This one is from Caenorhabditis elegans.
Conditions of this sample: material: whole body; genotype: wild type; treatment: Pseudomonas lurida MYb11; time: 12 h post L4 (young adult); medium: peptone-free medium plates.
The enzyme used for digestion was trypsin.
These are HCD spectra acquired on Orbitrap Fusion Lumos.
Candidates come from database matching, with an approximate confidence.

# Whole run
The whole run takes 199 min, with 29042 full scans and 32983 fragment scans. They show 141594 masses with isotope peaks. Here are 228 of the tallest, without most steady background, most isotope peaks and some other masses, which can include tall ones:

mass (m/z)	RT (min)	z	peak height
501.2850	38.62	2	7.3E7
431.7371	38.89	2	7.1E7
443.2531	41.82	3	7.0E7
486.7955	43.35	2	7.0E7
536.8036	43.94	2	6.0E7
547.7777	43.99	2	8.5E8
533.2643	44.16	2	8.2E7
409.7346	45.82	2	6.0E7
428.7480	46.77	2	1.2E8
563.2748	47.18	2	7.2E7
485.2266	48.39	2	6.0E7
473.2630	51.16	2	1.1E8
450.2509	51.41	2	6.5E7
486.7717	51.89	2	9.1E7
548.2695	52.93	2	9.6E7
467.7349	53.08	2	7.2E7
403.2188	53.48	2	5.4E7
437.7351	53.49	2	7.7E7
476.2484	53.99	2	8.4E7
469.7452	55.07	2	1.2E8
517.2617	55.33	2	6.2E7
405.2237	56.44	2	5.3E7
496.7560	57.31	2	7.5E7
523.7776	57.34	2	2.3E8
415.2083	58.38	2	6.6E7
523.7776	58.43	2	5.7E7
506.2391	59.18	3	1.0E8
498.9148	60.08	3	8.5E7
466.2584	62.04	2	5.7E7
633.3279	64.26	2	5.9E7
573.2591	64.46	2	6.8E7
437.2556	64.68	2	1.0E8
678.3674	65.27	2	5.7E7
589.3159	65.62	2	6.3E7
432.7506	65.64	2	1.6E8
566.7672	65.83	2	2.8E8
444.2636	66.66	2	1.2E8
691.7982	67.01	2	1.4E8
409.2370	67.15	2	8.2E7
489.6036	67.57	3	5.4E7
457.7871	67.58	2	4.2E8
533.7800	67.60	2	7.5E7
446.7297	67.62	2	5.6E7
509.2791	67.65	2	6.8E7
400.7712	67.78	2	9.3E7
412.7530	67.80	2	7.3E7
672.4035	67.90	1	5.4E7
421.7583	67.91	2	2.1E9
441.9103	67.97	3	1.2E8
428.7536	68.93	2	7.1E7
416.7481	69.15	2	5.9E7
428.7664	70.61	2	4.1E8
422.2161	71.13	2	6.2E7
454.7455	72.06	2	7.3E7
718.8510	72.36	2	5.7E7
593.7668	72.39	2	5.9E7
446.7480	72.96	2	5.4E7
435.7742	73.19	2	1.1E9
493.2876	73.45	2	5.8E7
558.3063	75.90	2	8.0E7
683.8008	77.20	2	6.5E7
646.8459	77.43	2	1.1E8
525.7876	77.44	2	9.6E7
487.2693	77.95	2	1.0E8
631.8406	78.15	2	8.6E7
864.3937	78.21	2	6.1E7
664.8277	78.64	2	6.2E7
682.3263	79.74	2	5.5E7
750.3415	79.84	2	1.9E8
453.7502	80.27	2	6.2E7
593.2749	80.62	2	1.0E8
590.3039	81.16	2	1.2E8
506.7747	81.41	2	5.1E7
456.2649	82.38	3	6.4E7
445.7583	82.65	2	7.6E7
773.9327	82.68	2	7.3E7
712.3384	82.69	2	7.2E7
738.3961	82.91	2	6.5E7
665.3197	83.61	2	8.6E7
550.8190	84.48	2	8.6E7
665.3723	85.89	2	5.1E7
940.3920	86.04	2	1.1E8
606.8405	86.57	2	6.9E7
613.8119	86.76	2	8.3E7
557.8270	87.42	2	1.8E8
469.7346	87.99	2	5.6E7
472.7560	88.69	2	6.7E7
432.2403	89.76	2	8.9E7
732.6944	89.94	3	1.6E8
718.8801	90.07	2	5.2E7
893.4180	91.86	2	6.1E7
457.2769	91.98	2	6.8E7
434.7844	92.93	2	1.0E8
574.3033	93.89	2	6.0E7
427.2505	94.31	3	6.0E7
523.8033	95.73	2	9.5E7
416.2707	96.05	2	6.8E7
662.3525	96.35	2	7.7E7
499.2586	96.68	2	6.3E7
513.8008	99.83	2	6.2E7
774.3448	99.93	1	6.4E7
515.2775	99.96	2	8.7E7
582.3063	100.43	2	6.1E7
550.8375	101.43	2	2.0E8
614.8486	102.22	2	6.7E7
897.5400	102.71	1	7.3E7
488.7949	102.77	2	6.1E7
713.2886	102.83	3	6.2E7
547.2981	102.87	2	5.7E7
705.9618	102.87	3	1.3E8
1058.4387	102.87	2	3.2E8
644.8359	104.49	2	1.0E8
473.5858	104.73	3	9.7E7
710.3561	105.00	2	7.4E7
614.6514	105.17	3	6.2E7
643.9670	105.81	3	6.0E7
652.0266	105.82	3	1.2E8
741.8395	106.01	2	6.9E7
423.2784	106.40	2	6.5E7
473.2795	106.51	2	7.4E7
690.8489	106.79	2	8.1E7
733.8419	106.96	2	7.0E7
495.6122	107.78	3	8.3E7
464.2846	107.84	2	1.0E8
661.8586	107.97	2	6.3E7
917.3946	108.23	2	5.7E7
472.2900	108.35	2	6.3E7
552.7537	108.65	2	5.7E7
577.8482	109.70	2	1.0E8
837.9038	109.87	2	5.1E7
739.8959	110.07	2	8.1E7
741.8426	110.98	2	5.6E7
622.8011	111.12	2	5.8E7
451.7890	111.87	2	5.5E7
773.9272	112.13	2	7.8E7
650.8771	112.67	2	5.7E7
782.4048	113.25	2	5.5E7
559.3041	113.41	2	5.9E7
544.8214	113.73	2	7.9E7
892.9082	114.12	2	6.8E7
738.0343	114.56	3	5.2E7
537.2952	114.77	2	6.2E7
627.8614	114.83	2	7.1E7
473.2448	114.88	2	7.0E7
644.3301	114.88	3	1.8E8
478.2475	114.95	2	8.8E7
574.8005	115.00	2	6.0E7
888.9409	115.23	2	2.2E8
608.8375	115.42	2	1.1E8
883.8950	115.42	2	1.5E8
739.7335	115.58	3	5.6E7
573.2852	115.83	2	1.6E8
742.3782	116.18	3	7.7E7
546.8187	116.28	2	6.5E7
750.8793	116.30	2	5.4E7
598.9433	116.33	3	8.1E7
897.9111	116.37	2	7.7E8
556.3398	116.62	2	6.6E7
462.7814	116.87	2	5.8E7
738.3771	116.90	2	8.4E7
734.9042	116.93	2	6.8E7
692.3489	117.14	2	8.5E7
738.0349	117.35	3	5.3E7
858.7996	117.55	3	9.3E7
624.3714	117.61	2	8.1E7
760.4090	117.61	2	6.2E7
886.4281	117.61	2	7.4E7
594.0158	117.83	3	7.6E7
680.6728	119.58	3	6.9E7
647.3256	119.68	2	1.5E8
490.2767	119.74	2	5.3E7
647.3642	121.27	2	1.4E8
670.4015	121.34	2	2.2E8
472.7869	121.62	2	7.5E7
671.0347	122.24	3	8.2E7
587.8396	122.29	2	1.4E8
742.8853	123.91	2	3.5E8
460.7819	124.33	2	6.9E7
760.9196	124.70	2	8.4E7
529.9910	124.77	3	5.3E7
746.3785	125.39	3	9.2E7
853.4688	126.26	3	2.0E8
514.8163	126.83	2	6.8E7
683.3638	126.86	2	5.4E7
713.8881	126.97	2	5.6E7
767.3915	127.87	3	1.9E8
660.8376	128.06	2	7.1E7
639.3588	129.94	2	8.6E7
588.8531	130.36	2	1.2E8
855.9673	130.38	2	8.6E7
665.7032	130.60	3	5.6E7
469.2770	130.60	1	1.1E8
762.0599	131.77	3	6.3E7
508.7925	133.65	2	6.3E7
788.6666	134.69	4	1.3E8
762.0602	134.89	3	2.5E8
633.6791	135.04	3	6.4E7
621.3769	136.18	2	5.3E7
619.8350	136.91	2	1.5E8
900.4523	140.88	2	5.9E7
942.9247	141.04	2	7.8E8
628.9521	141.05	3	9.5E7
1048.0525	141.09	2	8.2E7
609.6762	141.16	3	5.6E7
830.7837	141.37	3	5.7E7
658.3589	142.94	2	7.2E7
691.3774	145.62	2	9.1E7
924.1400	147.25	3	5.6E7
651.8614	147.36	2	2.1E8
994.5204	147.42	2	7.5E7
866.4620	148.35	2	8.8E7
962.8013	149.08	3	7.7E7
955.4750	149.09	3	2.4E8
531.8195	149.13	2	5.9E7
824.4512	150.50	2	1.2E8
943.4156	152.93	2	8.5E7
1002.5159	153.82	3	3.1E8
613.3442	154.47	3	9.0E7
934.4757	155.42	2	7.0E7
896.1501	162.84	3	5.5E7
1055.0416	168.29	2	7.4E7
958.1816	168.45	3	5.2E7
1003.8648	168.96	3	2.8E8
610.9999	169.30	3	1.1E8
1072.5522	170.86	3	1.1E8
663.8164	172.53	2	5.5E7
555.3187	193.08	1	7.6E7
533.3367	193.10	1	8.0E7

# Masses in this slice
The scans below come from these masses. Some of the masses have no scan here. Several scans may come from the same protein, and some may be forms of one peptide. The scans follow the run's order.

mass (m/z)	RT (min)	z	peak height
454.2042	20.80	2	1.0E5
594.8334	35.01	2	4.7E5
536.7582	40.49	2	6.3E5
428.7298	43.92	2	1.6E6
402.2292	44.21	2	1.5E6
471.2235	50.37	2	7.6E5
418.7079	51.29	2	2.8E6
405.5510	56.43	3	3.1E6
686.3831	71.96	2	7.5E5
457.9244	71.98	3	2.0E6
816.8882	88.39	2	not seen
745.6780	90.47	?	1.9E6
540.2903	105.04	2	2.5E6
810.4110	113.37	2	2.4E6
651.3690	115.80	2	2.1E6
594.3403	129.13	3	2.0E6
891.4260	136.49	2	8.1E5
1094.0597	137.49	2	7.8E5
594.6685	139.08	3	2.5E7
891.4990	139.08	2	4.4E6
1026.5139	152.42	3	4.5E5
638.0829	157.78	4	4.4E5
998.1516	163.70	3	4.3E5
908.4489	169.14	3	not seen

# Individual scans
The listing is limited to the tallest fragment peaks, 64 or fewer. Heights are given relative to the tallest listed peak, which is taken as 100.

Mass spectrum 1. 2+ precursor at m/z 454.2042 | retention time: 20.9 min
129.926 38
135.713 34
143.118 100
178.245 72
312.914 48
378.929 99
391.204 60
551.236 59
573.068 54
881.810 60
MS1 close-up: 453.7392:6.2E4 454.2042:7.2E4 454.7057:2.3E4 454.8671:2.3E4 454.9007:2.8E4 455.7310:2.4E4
Best hit: EQVC(+57.02)PM(+15.99)K (confidence 0.90)
Source protein: ABC transporter domain-containing protein (abcf-2, G5EFG4)
Fragment assignments: y3 = 391.204 | y4 = 551.236

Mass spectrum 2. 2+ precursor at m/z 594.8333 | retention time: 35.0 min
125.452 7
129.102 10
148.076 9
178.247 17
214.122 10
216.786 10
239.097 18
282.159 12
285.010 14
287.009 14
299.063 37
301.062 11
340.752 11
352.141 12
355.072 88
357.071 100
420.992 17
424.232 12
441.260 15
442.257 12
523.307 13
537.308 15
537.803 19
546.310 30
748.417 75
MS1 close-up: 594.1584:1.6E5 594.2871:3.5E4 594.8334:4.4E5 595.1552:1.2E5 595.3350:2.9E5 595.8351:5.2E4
Best hit: AAAARPGAPGPRP (confidence 0.90)
Source protein: Small ribosomal subunit protein eS26 (rps-26, O45499)
Fragment assignments: b3 = 214.122 | b5-17 = 424.232 | b5 = 441.260 | y5 = 523.307 | b12^2 = 537.308 | y8 = 748.417

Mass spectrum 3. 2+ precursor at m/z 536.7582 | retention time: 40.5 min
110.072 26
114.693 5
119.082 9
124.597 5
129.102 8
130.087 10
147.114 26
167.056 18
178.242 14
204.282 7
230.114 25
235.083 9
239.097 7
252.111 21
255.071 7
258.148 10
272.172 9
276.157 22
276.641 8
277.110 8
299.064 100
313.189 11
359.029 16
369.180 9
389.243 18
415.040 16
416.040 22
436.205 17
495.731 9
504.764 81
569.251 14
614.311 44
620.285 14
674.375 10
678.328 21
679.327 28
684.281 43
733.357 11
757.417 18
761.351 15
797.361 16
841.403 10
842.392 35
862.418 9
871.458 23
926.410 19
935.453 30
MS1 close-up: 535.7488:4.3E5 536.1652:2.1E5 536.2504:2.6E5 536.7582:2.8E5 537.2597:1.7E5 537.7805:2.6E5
Best hit: HNM(+15.99)GIDIEK (confidence 0.99)
Source protein: T-complex protein 1 subunit beta (cct-2, P47207)
Fragment assignments: Imm-H = 110.072 | y1-18 = 129.102 | y1-17 = 130.087 | y1 = 147.114 | b2-17 = 235.083 | b2 = 252.111 | y2-18 = 258.148 | y2 = 276.157 | y3 = 389.243 | precursor-64^2 = 504.764 | b5 = 569.251 | b6-64 = 620.285 | y6 = 674.375 | b6 = 684.281 | y7-64 = 757.417 | b7 = 797.361 | y8-64 = 871.458 | b8 = 926.410 | y8 = 935.453

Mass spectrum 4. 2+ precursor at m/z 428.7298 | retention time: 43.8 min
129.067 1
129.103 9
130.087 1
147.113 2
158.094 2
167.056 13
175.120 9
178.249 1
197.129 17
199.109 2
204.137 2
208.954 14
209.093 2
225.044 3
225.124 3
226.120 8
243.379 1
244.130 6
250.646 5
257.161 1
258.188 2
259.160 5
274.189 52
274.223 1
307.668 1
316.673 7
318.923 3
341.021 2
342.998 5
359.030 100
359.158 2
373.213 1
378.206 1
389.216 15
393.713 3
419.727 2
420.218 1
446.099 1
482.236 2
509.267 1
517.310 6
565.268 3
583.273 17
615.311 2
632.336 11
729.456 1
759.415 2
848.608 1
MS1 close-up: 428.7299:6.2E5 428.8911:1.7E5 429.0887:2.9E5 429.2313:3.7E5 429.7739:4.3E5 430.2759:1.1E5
Best hit: (-17.03)-QIDKDVR (confidence 0.99)
Source protein: ABC transporter domain-containing protein (abcf-2, G5EFG4)
Fragment assignments: y1-17 = 158.094 | y1 = 175.120 | a2 = 197.129 | b2 = 225.124 | int. DK = 244.130 | y4-17^2 = 250.646 | y2-17 = 257.161 | y4^2 = 259.160 | y2 = 274.189 | y5-18^2 = 307.668 | y5^2 = 316.673 | int. DKD = 359.158 | y6^2 = 373.213 | y3 = 389.216 | precursor-18^2 = 419.727 | precursor-17^2 = 420.218 | y4 = 517.310 | b5-18 = 565.268 | b5 = 583.273 | y5-17 = 615.311 | y5 = 632.336

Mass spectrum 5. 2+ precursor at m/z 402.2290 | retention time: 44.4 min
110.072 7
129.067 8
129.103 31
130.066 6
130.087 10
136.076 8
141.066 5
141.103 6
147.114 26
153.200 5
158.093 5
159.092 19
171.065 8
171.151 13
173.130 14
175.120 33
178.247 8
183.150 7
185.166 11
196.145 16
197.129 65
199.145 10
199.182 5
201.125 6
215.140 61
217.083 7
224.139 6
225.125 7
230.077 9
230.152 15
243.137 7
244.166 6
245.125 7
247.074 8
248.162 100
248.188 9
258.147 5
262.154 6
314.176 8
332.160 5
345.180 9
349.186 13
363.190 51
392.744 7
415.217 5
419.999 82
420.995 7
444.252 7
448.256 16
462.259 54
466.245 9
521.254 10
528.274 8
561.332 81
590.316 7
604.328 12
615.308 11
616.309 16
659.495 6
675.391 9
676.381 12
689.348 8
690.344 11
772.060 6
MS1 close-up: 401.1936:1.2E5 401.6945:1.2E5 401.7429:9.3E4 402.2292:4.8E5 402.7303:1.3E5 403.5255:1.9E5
Best hit: EIVVDTK (confidence 0.90)
Source protein: ABC transporter domain-containing protein (abcf-2, G5EFG4)
Fragment assignments: y1-18 = 129.103 | y1-17 = 130.087 | y1 = 147.114 | int. VV-28 = 171.151 | int. VV = 199.145 | a2 = 215.140 | int. DT = 217.083 | b2-18 = 225.125 | y2-18 = 230.152 | b2 = 243.137 | y2 = 248.162 | int. VVD = 314.176 | y3-18 = 345.180 | y3 = 363.190 | y4-18 = 444.252 | y4 = 462.259 | y5 = 561.332

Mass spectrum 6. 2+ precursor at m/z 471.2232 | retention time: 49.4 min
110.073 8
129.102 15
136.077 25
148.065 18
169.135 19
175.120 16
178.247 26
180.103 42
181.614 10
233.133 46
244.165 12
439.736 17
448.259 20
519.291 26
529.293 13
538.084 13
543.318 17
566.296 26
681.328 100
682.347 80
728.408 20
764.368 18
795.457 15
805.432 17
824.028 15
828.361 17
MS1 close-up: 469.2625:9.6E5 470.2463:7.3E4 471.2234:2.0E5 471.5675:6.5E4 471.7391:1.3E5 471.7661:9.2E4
Best hit: LM(+15.99)DVYER (confidence 0.98)
Source protein: ABC transporter domain-containing protein (abcf-2, G5EFG4)
Fragment assignments: Imm-Y = 136.077 | y1 = 175.120 | a2 = 233.133 | y4 = 566.296 | y5 = 681.328 | y6 = 828.361

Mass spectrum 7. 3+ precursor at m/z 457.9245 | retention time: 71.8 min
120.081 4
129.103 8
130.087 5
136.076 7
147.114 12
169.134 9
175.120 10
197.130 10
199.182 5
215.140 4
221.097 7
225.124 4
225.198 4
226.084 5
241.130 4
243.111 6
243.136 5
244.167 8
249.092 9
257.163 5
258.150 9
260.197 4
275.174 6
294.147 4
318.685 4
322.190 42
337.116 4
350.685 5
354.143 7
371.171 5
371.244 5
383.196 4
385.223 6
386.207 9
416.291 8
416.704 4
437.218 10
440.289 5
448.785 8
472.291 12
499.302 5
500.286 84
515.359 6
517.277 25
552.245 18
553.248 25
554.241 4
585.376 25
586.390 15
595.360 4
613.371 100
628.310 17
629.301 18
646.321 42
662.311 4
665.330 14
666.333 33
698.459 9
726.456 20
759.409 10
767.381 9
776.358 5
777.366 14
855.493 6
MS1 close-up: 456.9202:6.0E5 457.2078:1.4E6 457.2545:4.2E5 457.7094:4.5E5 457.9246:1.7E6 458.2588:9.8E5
Best hit: TRLELLENQQK (confidence 0.99)
Source protein: ABC transporter domain-containing protein (abcf-2, G5EFG4)
Fragment assignments: y1-18 = 129.103 | y1-17 = 130.087 | y1 = 147.114 | int. LE-28 = 215.140 | int. LE-18 = 225.124 | b2-17 = 241.130 | int. NQ = 243.111 | int. LE = 243.136 | y2-18 = 257.163 | y2-17 = 258.150 | y2 = 275.174 | int. NQQ = 371.171 | b3 = 371.244 | y3-18 = 385.223 | y3-17 = 386.207 | a4 = 472.291 | b4 = 500.286 | y4 = 517.277 | a5 = 585.376 | b5-18 = 595.360 | b5 = 613.371 | y5-18 = 628.310 | y5 = 646.321 | a6 = 698.459 | b6 = 726.456 | y6 = 759.409 | b7 = 855.493

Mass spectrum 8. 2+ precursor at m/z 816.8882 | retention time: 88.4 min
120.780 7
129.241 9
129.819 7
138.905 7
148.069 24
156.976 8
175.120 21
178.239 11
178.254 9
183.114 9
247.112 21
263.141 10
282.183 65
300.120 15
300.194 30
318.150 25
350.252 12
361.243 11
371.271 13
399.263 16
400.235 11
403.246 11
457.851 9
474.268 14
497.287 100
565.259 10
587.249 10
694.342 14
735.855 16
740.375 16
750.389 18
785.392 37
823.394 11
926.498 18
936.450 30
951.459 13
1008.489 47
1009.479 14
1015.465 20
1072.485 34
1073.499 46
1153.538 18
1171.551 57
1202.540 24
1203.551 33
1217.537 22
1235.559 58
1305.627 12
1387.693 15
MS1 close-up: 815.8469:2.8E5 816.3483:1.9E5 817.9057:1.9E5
Best hit: VM(+15.99)AIEHADFEGIER (confidence 0.99)
Source protein: T-complex protein 1 subunit beta (cct-2, P47207)
Fragment assignments: y1 = 175.120 | b2-64 = 183.114 | b2 = 247.112 | b3 = 318.150 | y4 = 474.268 | y6 = 750.389 | y8 = 936.450 | y9 = 1073.499 | y10 = 1202.540 | y10 isotope = 1203.551

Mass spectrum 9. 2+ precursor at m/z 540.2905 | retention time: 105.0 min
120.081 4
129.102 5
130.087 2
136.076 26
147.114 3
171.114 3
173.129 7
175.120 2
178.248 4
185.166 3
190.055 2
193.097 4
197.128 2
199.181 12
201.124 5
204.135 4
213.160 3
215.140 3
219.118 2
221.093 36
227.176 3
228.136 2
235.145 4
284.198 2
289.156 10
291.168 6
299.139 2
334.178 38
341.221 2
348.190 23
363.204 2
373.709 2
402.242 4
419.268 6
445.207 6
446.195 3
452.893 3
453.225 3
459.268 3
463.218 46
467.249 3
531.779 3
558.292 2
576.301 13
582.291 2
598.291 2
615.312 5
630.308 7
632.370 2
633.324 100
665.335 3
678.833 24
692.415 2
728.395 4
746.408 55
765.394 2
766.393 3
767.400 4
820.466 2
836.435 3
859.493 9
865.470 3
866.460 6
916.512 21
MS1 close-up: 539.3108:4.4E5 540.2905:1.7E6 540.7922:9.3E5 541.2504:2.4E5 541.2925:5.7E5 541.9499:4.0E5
Best hit: YGLIGLN(+0.98)GSGK (confidence 0.99)
Source protein: ABC transporter domain-containing protein (abcf-2, G5EFG4)
Fragment assignments: y1-18 = 129.102 | y1-17 = 130.087 | Imm-Y = 136.076 | y1 = 147.114 | int. GL = 171.114 | a2 = 193.097 | int. LI-28 = 199.181 | y2 = 204.135 | b2 = 221.093 | int. LI = 227.176 | int. GLI = 284.198 | y3 = 291.168 | b3 = 334.178 | int. GLIG = 341.221 | y4 = 348.190 | y8^2 = 373.709 | y5-18 = 445.207 | y5-17 = 446.195 | y5 = 463.218 | precursor-17^2 = 531.779 | y6-18 = 558.292 | y6 = 576.301 | y7-18 = 615.312 | y7 = 633.324 | y8-18 = 728.395 | y8 = 746.408 | y9 = 859.493 | y10 = 916.512

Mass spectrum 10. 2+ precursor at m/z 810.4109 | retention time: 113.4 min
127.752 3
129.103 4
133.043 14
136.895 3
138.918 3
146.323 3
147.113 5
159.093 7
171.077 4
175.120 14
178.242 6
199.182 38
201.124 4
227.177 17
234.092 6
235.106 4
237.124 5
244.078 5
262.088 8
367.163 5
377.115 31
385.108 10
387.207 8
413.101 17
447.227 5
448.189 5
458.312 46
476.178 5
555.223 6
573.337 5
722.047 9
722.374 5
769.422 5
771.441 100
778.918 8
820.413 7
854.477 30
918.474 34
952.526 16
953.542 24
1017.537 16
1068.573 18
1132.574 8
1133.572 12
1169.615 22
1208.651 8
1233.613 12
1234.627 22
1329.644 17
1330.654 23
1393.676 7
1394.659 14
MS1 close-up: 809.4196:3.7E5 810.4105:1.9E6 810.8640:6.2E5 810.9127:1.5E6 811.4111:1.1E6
Best hit: LLC(+57.02)TDVM(+15.99)PTDGLIR (confidence 0.99)
Source protein: ABC transporter domain-containing protein (abcf-2, G5EFG4)
Fragment assignments: Imm-C(cam) = 133.043 | y1 = 175.120 | a2 = 199.182 | b2 = 227.177 | int. C(+57.02)T-28 = 234.092 | int. C(+57.02)T = 262.088 | int. C(+57.02)TD = 377.115 | b3 = 387.207 | y4 = 458.312 | y5 = 573.337 | y7 = 771.441 | y8-64 = 854.477 | y8 = 918.474 | y9-64 = 953.542 | y9 = 1017.537 | y10-64 = 1068.573 | y10 = 1132.574 | y11-64 = 1169.615 | y11 = 1233.613 | y12-64 = 1329.644 | y12-64 isotope = 1330.654

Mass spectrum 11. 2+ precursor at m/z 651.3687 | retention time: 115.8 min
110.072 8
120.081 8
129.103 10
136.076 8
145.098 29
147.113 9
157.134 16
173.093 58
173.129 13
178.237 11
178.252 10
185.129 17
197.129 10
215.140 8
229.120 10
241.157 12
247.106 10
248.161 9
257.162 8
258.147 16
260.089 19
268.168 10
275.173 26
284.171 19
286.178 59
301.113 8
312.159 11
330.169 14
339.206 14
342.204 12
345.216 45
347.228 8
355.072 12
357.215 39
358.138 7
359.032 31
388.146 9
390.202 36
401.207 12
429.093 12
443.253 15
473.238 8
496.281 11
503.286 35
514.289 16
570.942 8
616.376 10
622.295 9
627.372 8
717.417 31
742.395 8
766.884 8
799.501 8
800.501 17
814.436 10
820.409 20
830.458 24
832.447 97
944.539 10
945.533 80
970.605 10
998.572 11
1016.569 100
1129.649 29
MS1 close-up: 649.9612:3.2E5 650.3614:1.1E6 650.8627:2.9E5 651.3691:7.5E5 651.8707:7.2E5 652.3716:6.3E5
Best hit: none found

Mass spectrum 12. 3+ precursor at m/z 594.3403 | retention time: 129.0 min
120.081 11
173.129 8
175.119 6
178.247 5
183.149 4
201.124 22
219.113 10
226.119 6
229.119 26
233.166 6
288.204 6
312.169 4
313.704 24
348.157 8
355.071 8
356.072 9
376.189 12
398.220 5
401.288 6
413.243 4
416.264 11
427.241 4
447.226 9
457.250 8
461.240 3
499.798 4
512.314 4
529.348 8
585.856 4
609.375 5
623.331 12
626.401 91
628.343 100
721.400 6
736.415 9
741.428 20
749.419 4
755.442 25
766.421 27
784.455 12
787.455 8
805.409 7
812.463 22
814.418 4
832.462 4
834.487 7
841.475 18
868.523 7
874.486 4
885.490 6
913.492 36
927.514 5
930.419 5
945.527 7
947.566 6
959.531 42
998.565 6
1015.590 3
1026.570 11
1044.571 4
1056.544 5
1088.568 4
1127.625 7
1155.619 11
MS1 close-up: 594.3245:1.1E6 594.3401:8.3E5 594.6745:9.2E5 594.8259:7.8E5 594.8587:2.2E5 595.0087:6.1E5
Best hit: VNGRPLEFLEPQILR (confidence 0.99)
Source protein: Small ribosomal subunit protein uS9 (rps-16, Q22054)
Fragment assignments: Imm-F = 120.081 | y1 = 175.119 | int. PQ = 226.119 | y2 = 288.204 | y5^2 = 313.704 | y3 = 401.288 | b4 = 427.241 | b8^2 = 457.250 | y4 = 529.348 | y5-17 = 609.375 | y5 = 626.401 | y6 = 755.442 | b7 = 766.421 | y13^2 = 784.455 | y14-18^2 = 832.462 | y14^2 = 841.475 | y7 = 868.523 | a8 = 885.490 | b8 = 913.492 | y8-17 = 998.565 | y8 = 1015.590 | b9 = 1026.570 | a10 = 1127.625 | b10 = 1155.619

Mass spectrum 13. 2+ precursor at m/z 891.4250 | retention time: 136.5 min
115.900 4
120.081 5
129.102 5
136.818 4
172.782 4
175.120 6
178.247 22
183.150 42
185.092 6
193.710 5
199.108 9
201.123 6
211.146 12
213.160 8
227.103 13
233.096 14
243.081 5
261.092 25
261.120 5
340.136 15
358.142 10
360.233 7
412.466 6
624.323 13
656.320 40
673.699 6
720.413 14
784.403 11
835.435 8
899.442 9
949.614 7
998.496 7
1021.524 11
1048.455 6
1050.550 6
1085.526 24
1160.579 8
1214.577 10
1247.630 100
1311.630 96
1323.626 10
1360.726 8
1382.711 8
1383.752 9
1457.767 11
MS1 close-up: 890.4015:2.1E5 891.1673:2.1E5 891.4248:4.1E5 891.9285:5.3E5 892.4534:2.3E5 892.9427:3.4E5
Best hit: EMPIPESVDM(+15.99)YLVSR (confidence 0.99)
Source protein: ABC transporter domain-containing protein (abcf-2, G5EFG4)
Fragment assignments: y1 = 175.120 | int. PI-28 = 183.150 | int. PE-28 = 199.108 | int. PI = 211.146 | int. LV = 213.160 | int. PE = 227.103 | a2 = 233.096 | b2-18 = 243.081 | b2 = 261.092 | b3-18 = 340.136 | b3 = 358.142 | y11-64^2 = 624.323 | y11^2 = 656.320 | y6 = 784.403 | y7-64 = 835.435 | y7 = 899.442 | y8 = 998.496 | y9 = 1085.526 | y10 = 1214.577 | y11-64 = 1247.630 | y11 = 1311.630 | y13-64 = 1457.767

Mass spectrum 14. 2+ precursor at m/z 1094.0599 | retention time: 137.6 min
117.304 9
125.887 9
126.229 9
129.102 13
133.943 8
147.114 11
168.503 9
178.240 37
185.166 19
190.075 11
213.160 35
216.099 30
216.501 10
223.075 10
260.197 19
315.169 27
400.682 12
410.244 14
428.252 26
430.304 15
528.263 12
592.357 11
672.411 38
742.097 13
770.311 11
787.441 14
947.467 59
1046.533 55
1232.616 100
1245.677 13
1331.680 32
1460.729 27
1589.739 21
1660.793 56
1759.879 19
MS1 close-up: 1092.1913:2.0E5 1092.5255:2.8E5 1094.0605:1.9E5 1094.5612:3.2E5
Best hit: LVSQVAEEVWVC(+57.02)DNQGILK (confidence 0.99)
Source protein: ABC transporter domain-containing protein (abcf-2, G5EFG4)
Fragment assignments: y1-18 = 129.102 | y1 = 147.114 | a2 = 185.166 | b2 = 213.160 | int. SQ = 216.099 | y2 = 260.197 | int. VSQ = 315.169 | b4-18 = 410.244 | b4 = 428.252 | y4 = 430.304 | y6 = 672.411 | y7 = 787.441 | y8 = 947.467 | y9 = 1046.533 | y10 = 1232.616 | y11 = 1331.680 | y12 = 1460.729 | y14 = 1660.793 | y15 = 1759.879

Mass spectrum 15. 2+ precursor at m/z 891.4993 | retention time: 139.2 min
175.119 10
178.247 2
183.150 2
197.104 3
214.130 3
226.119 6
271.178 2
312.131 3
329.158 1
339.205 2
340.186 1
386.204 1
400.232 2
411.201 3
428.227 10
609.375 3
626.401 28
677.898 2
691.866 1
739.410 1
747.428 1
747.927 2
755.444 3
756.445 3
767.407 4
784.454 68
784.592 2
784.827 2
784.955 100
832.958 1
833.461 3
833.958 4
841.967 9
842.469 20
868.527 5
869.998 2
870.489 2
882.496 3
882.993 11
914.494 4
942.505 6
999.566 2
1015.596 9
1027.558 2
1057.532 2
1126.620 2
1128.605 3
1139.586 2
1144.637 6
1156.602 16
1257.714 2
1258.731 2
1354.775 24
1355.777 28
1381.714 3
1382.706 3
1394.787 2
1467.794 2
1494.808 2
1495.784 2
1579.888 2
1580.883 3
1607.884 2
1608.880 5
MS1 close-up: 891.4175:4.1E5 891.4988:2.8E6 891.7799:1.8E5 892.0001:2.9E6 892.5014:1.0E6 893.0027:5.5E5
Compared with scan 12, the neutral mass is about 0.98 Da heavier. Shared peaks include scan 12's y1, y5, y6, y7, y8 and y13^2. Moved by the same mass, divided by the ion's charge: that scan's b4 to 428.227, b7 to 767.407, b9 to 1027.558, b10 to 1156.602, y14^2 to 841.967.
Best hit: VN(+0.98)GRPLEFLEPQILR (confidence 0.99)
Source protein: Small ribosomal subunit protein uS9 (rps-16, Q22054)
Fragment assignments: y1 = 175.119 | int. GR = 214.130 | int. PQ = 226.119 | y2-17 = 271.178 | int. N(+0.98)GR = 329.158 | int. PQI = 339.205 | int. PLE = 340.186 | a4 = 400.232 | b4-17 = 411.201 | b4 = 428.227 | y5-17 = 609.375 | y5 = 626.401 | y11^2 = 677.898 | a7 = 739.410 | y12-17^2 = 747.428 | y12-17^2 isotope = 747.927 | y6 = 755.444 | b7 = 767.407 | y13^2 = 784.454 | y13^2 isotope = 784.955 | y14-18^2 = 832.958 | y14-17^2 = 833.461 | y14-17^2 isotope = 833.958 | y14^2 = 841.967 | y7 = 868.527 | precursor-18^2 = 882.496 | precursor-17^2 = 882.993 | a9 = 999.566 | y8 = 1015.596 | b9 = 1027.558 | y9-18 = 1126.620 | a10 = 1128.605 | b10-17 = 1139.586 | y9 = 1144.637 | b10 = 1156.602 | y10 = 1257.714 | y11 = 1354.775 | y11 isotope = 1355.777 | b12 = 1381.714 | b12 isotope = 1382.706 | b13 = 1494.808 | a14 = 1579.888 | a14 isotope = 1580.883 | b14 = 1607.884

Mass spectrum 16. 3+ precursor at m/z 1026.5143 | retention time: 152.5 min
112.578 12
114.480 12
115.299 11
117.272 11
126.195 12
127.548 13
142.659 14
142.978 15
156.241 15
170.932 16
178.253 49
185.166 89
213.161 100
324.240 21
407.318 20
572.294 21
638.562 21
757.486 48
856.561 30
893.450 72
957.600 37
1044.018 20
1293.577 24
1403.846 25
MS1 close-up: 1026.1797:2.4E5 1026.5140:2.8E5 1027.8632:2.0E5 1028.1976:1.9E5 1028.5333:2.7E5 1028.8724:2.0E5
Best hit: VLVDM(+15.99)SMTQDHEVGDGTTSVTVLAAELLK at M+2 (confidence 0.30); alternatively VLVDMSM(+15.99)TQDHEVGDGTTSVTVLAAELLK at M+2 (confidence 0.25)
Localization is not certain.
Source protein: T-complex protein 1 subunit beta (cct-2, P47207), if the peptide is right
Fragment assignments (best match): a2 = 185.166 | b2 = 213.161 | y7 = 757.486 | y8 = 856.561 | y9 = 957.600

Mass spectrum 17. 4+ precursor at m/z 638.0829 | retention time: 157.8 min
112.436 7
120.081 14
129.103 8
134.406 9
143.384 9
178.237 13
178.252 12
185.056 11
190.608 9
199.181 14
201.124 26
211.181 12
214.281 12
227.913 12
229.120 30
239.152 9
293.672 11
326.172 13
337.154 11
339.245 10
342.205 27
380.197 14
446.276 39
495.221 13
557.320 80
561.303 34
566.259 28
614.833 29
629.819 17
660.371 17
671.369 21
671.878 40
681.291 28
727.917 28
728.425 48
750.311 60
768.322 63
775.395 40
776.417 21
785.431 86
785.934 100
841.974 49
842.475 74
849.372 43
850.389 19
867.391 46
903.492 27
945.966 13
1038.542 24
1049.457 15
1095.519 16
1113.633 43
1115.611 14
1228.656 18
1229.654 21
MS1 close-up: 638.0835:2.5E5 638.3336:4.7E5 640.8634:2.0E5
Best hit: HEIDADSVIDLIDPLKDVDGLTR (confidence 0.99)
Source protein: C-1-tetrahydrofolate synthase, cytoplasmic (dao-3, Q21285)
Fragment assignments: int. ID-28 = 201.124 | int. ID = 229.120 | int. IDP = 326.172 | int. IDL = 342.205 | b3 = 380.197 | y4 = 446.276 | b4 = 495.221 | y10^2 = 557.320 | y5 = 561.303 | b5 = 566.259 | y11^2 = 614.833 | y6 = 660.371 | y12^2 = 671.369 | b6 = 681.291 | y13^2 = 727.917 | y13^2 isotope = 728.425 | b7-18 = 750.311 | b7 = 768.322 | y7 = 775.395 | y14-18^2 = 776.417 | y14^2 = 785.431 | y14^2 isotope = 785.934 | y15^2 = 841.974 | y15^2 isotope = 842.475 | b8-18 = 849.372 | b8 = 867.391 | y8 = 903.492 | y10 = 1113.633 | y11 = 1228.656 | y11 isotope = 1229.654

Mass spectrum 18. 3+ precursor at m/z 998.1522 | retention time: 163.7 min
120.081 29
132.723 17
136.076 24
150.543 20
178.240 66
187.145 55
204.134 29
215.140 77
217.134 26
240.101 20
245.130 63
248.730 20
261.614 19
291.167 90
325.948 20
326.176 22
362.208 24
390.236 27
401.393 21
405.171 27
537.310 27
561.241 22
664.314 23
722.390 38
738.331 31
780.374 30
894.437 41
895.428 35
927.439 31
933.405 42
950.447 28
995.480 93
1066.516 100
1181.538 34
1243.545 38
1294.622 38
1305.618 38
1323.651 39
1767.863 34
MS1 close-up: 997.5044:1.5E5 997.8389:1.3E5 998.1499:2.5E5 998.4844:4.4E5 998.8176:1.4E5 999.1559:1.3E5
Best hit: TIFPC(+57.02)TPFGC(+57.02)LYLVQQATGDANFVSGK at M+1 (confidence 0.90)
Source protein: C-1-tetrahydrofolate synthase, cytoplasmic (dao-3, Q21285)
Fragment assignments: Imm-F = 120.081 | Imm-Y = 136.076 | a2 = 187.145 | y2 = 204.134 | b2 = 215.140 | int. FP-28 = 217.134 | int. FP = 245.130 | y3 = 291.167 | y6^2 = 326.176 | b3 = 362.208 | y4 = 390.236 | y5 = 537.310 | y7 = 722.390 | int. PFGC(+57.02)LY = 738.331 | y9 = 894.437 | y10 = 995.480 | y11 = 1066.516 | y13-17 = 1305.618

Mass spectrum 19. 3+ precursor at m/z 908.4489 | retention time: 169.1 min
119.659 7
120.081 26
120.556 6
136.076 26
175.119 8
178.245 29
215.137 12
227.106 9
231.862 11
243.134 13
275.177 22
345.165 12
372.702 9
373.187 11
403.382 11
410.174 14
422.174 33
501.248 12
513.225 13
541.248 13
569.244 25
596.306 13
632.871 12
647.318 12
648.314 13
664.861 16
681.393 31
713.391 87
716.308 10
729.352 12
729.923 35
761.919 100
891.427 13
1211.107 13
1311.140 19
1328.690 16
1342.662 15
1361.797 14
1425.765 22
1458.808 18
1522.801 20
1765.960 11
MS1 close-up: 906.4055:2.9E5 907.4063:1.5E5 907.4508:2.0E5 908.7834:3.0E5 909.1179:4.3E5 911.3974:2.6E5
Best hit: (-17.03)-QFYFFDAGEIPPPVIM(+15.99)VQHVSFR (confidence 0.90)
Source protein: ABC transporter domain-containing protein (abcf-2, G5EFG4)
Fragment assignments: Imm-F = 120.081 | Imm-Y = 136.076 | y1 = 175.119 | int. EI = 243.134 | int. FFD = 410.174 | b3 = 422.174 | y8-18^2 = 501.248 | a4 = 541.248 | b4 = 569.244 | y11^2 = 664.861 | y12-64^2 = 681.393 | y12^2 = 713.391 | b5 = 716.308 | y13^2 = 761.919 | y11 = 1328.690 | y12 = 1425.765 | y13 = 1522.801

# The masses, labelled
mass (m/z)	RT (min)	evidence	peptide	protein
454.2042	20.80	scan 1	EQVC(+57.02)PM(+15.99)K	abcf-2
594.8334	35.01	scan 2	AAAARPGAPGPRP	rps-26
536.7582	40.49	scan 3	HNM(+15.99)GIDIEK	cct-2
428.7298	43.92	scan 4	(-17.03)-QIDKDVR	abcf-2
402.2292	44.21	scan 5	EIVVDTK	abcf-2
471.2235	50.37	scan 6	LM(+15.99)DVYER	abcf-2
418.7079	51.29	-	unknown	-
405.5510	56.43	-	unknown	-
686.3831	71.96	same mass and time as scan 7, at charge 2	TRLELLENQQK	abcf-2
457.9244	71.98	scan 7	TRLELLENQQK	abcf-2
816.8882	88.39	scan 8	VM(+15.99)AIEHADFEGIER	cct-2
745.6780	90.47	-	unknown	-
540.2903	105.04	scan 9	YGLIGLN(+0.98)GSGK	abcf-2
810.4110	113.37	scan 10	LLC(+57.02)TDVM(+15.99)PTDGLIR	abcf-2
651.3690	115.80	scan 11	unknown	-
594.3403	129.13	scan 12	VNGRPLEFLEPQILR	rps-16
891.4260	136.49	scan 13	EMPIPESVDM(+15.99)YLVSR	abcf-2
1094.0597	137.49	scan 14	LVSQVAEEVWVC(+57.02)DNQGILK	abcf-2
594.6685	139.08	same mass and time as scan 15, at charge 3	VN(+0.98)GRPLEFLEPQILR	rps-16
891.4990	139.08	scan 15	VN(+0.98)GRPLEFLEPQILR	rps-16
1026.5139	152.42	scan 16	VLVDM(+15.99)SMTQDHEVGDGTTSVTVLAAELLK at M+2 (only a guess)	cct-2, if the peptide is right
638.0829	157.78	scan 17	HEIDADSVIDLIDPLKDVDGLTR	dao-3
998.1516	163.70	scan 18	TIFPC(+57.02)TPFGC(+57.02)LYLVQQATGDANFVSGK at M+1	dao-3
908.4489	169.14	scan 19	(-17.03)-QFYFFDAGEIPPPVIM(+15.99)VQHVSFR	abcf-2

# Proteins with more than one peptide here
- Scans 1, 4, 5, 6, 7, 9, 10, 13, 14 and 19: 10 peptides of ABC transporter domain-containing protein (abcf-2, G5EFG4). These scans cover residues 95-101, 110-120, 131-145, 187-193, 314-324, 380-402, 440-453, 507-513, 573-591 and 606-612 of its 622 residues.
- Scans 3 and 8: 2 peptides of T-complex protein 1 subunit beta (cct-2, P47207). These scans cover residues 303-316 and 468-476 of its 529 residues. Scan 16 may belong here too.
- Scans 17 and 18: 2 peptides of C-1-tetrahydrofolate synthase, cytoplasmic (dao-3, Q21285). These scans cover residues 106-128 and 142-168 of its 303 residues.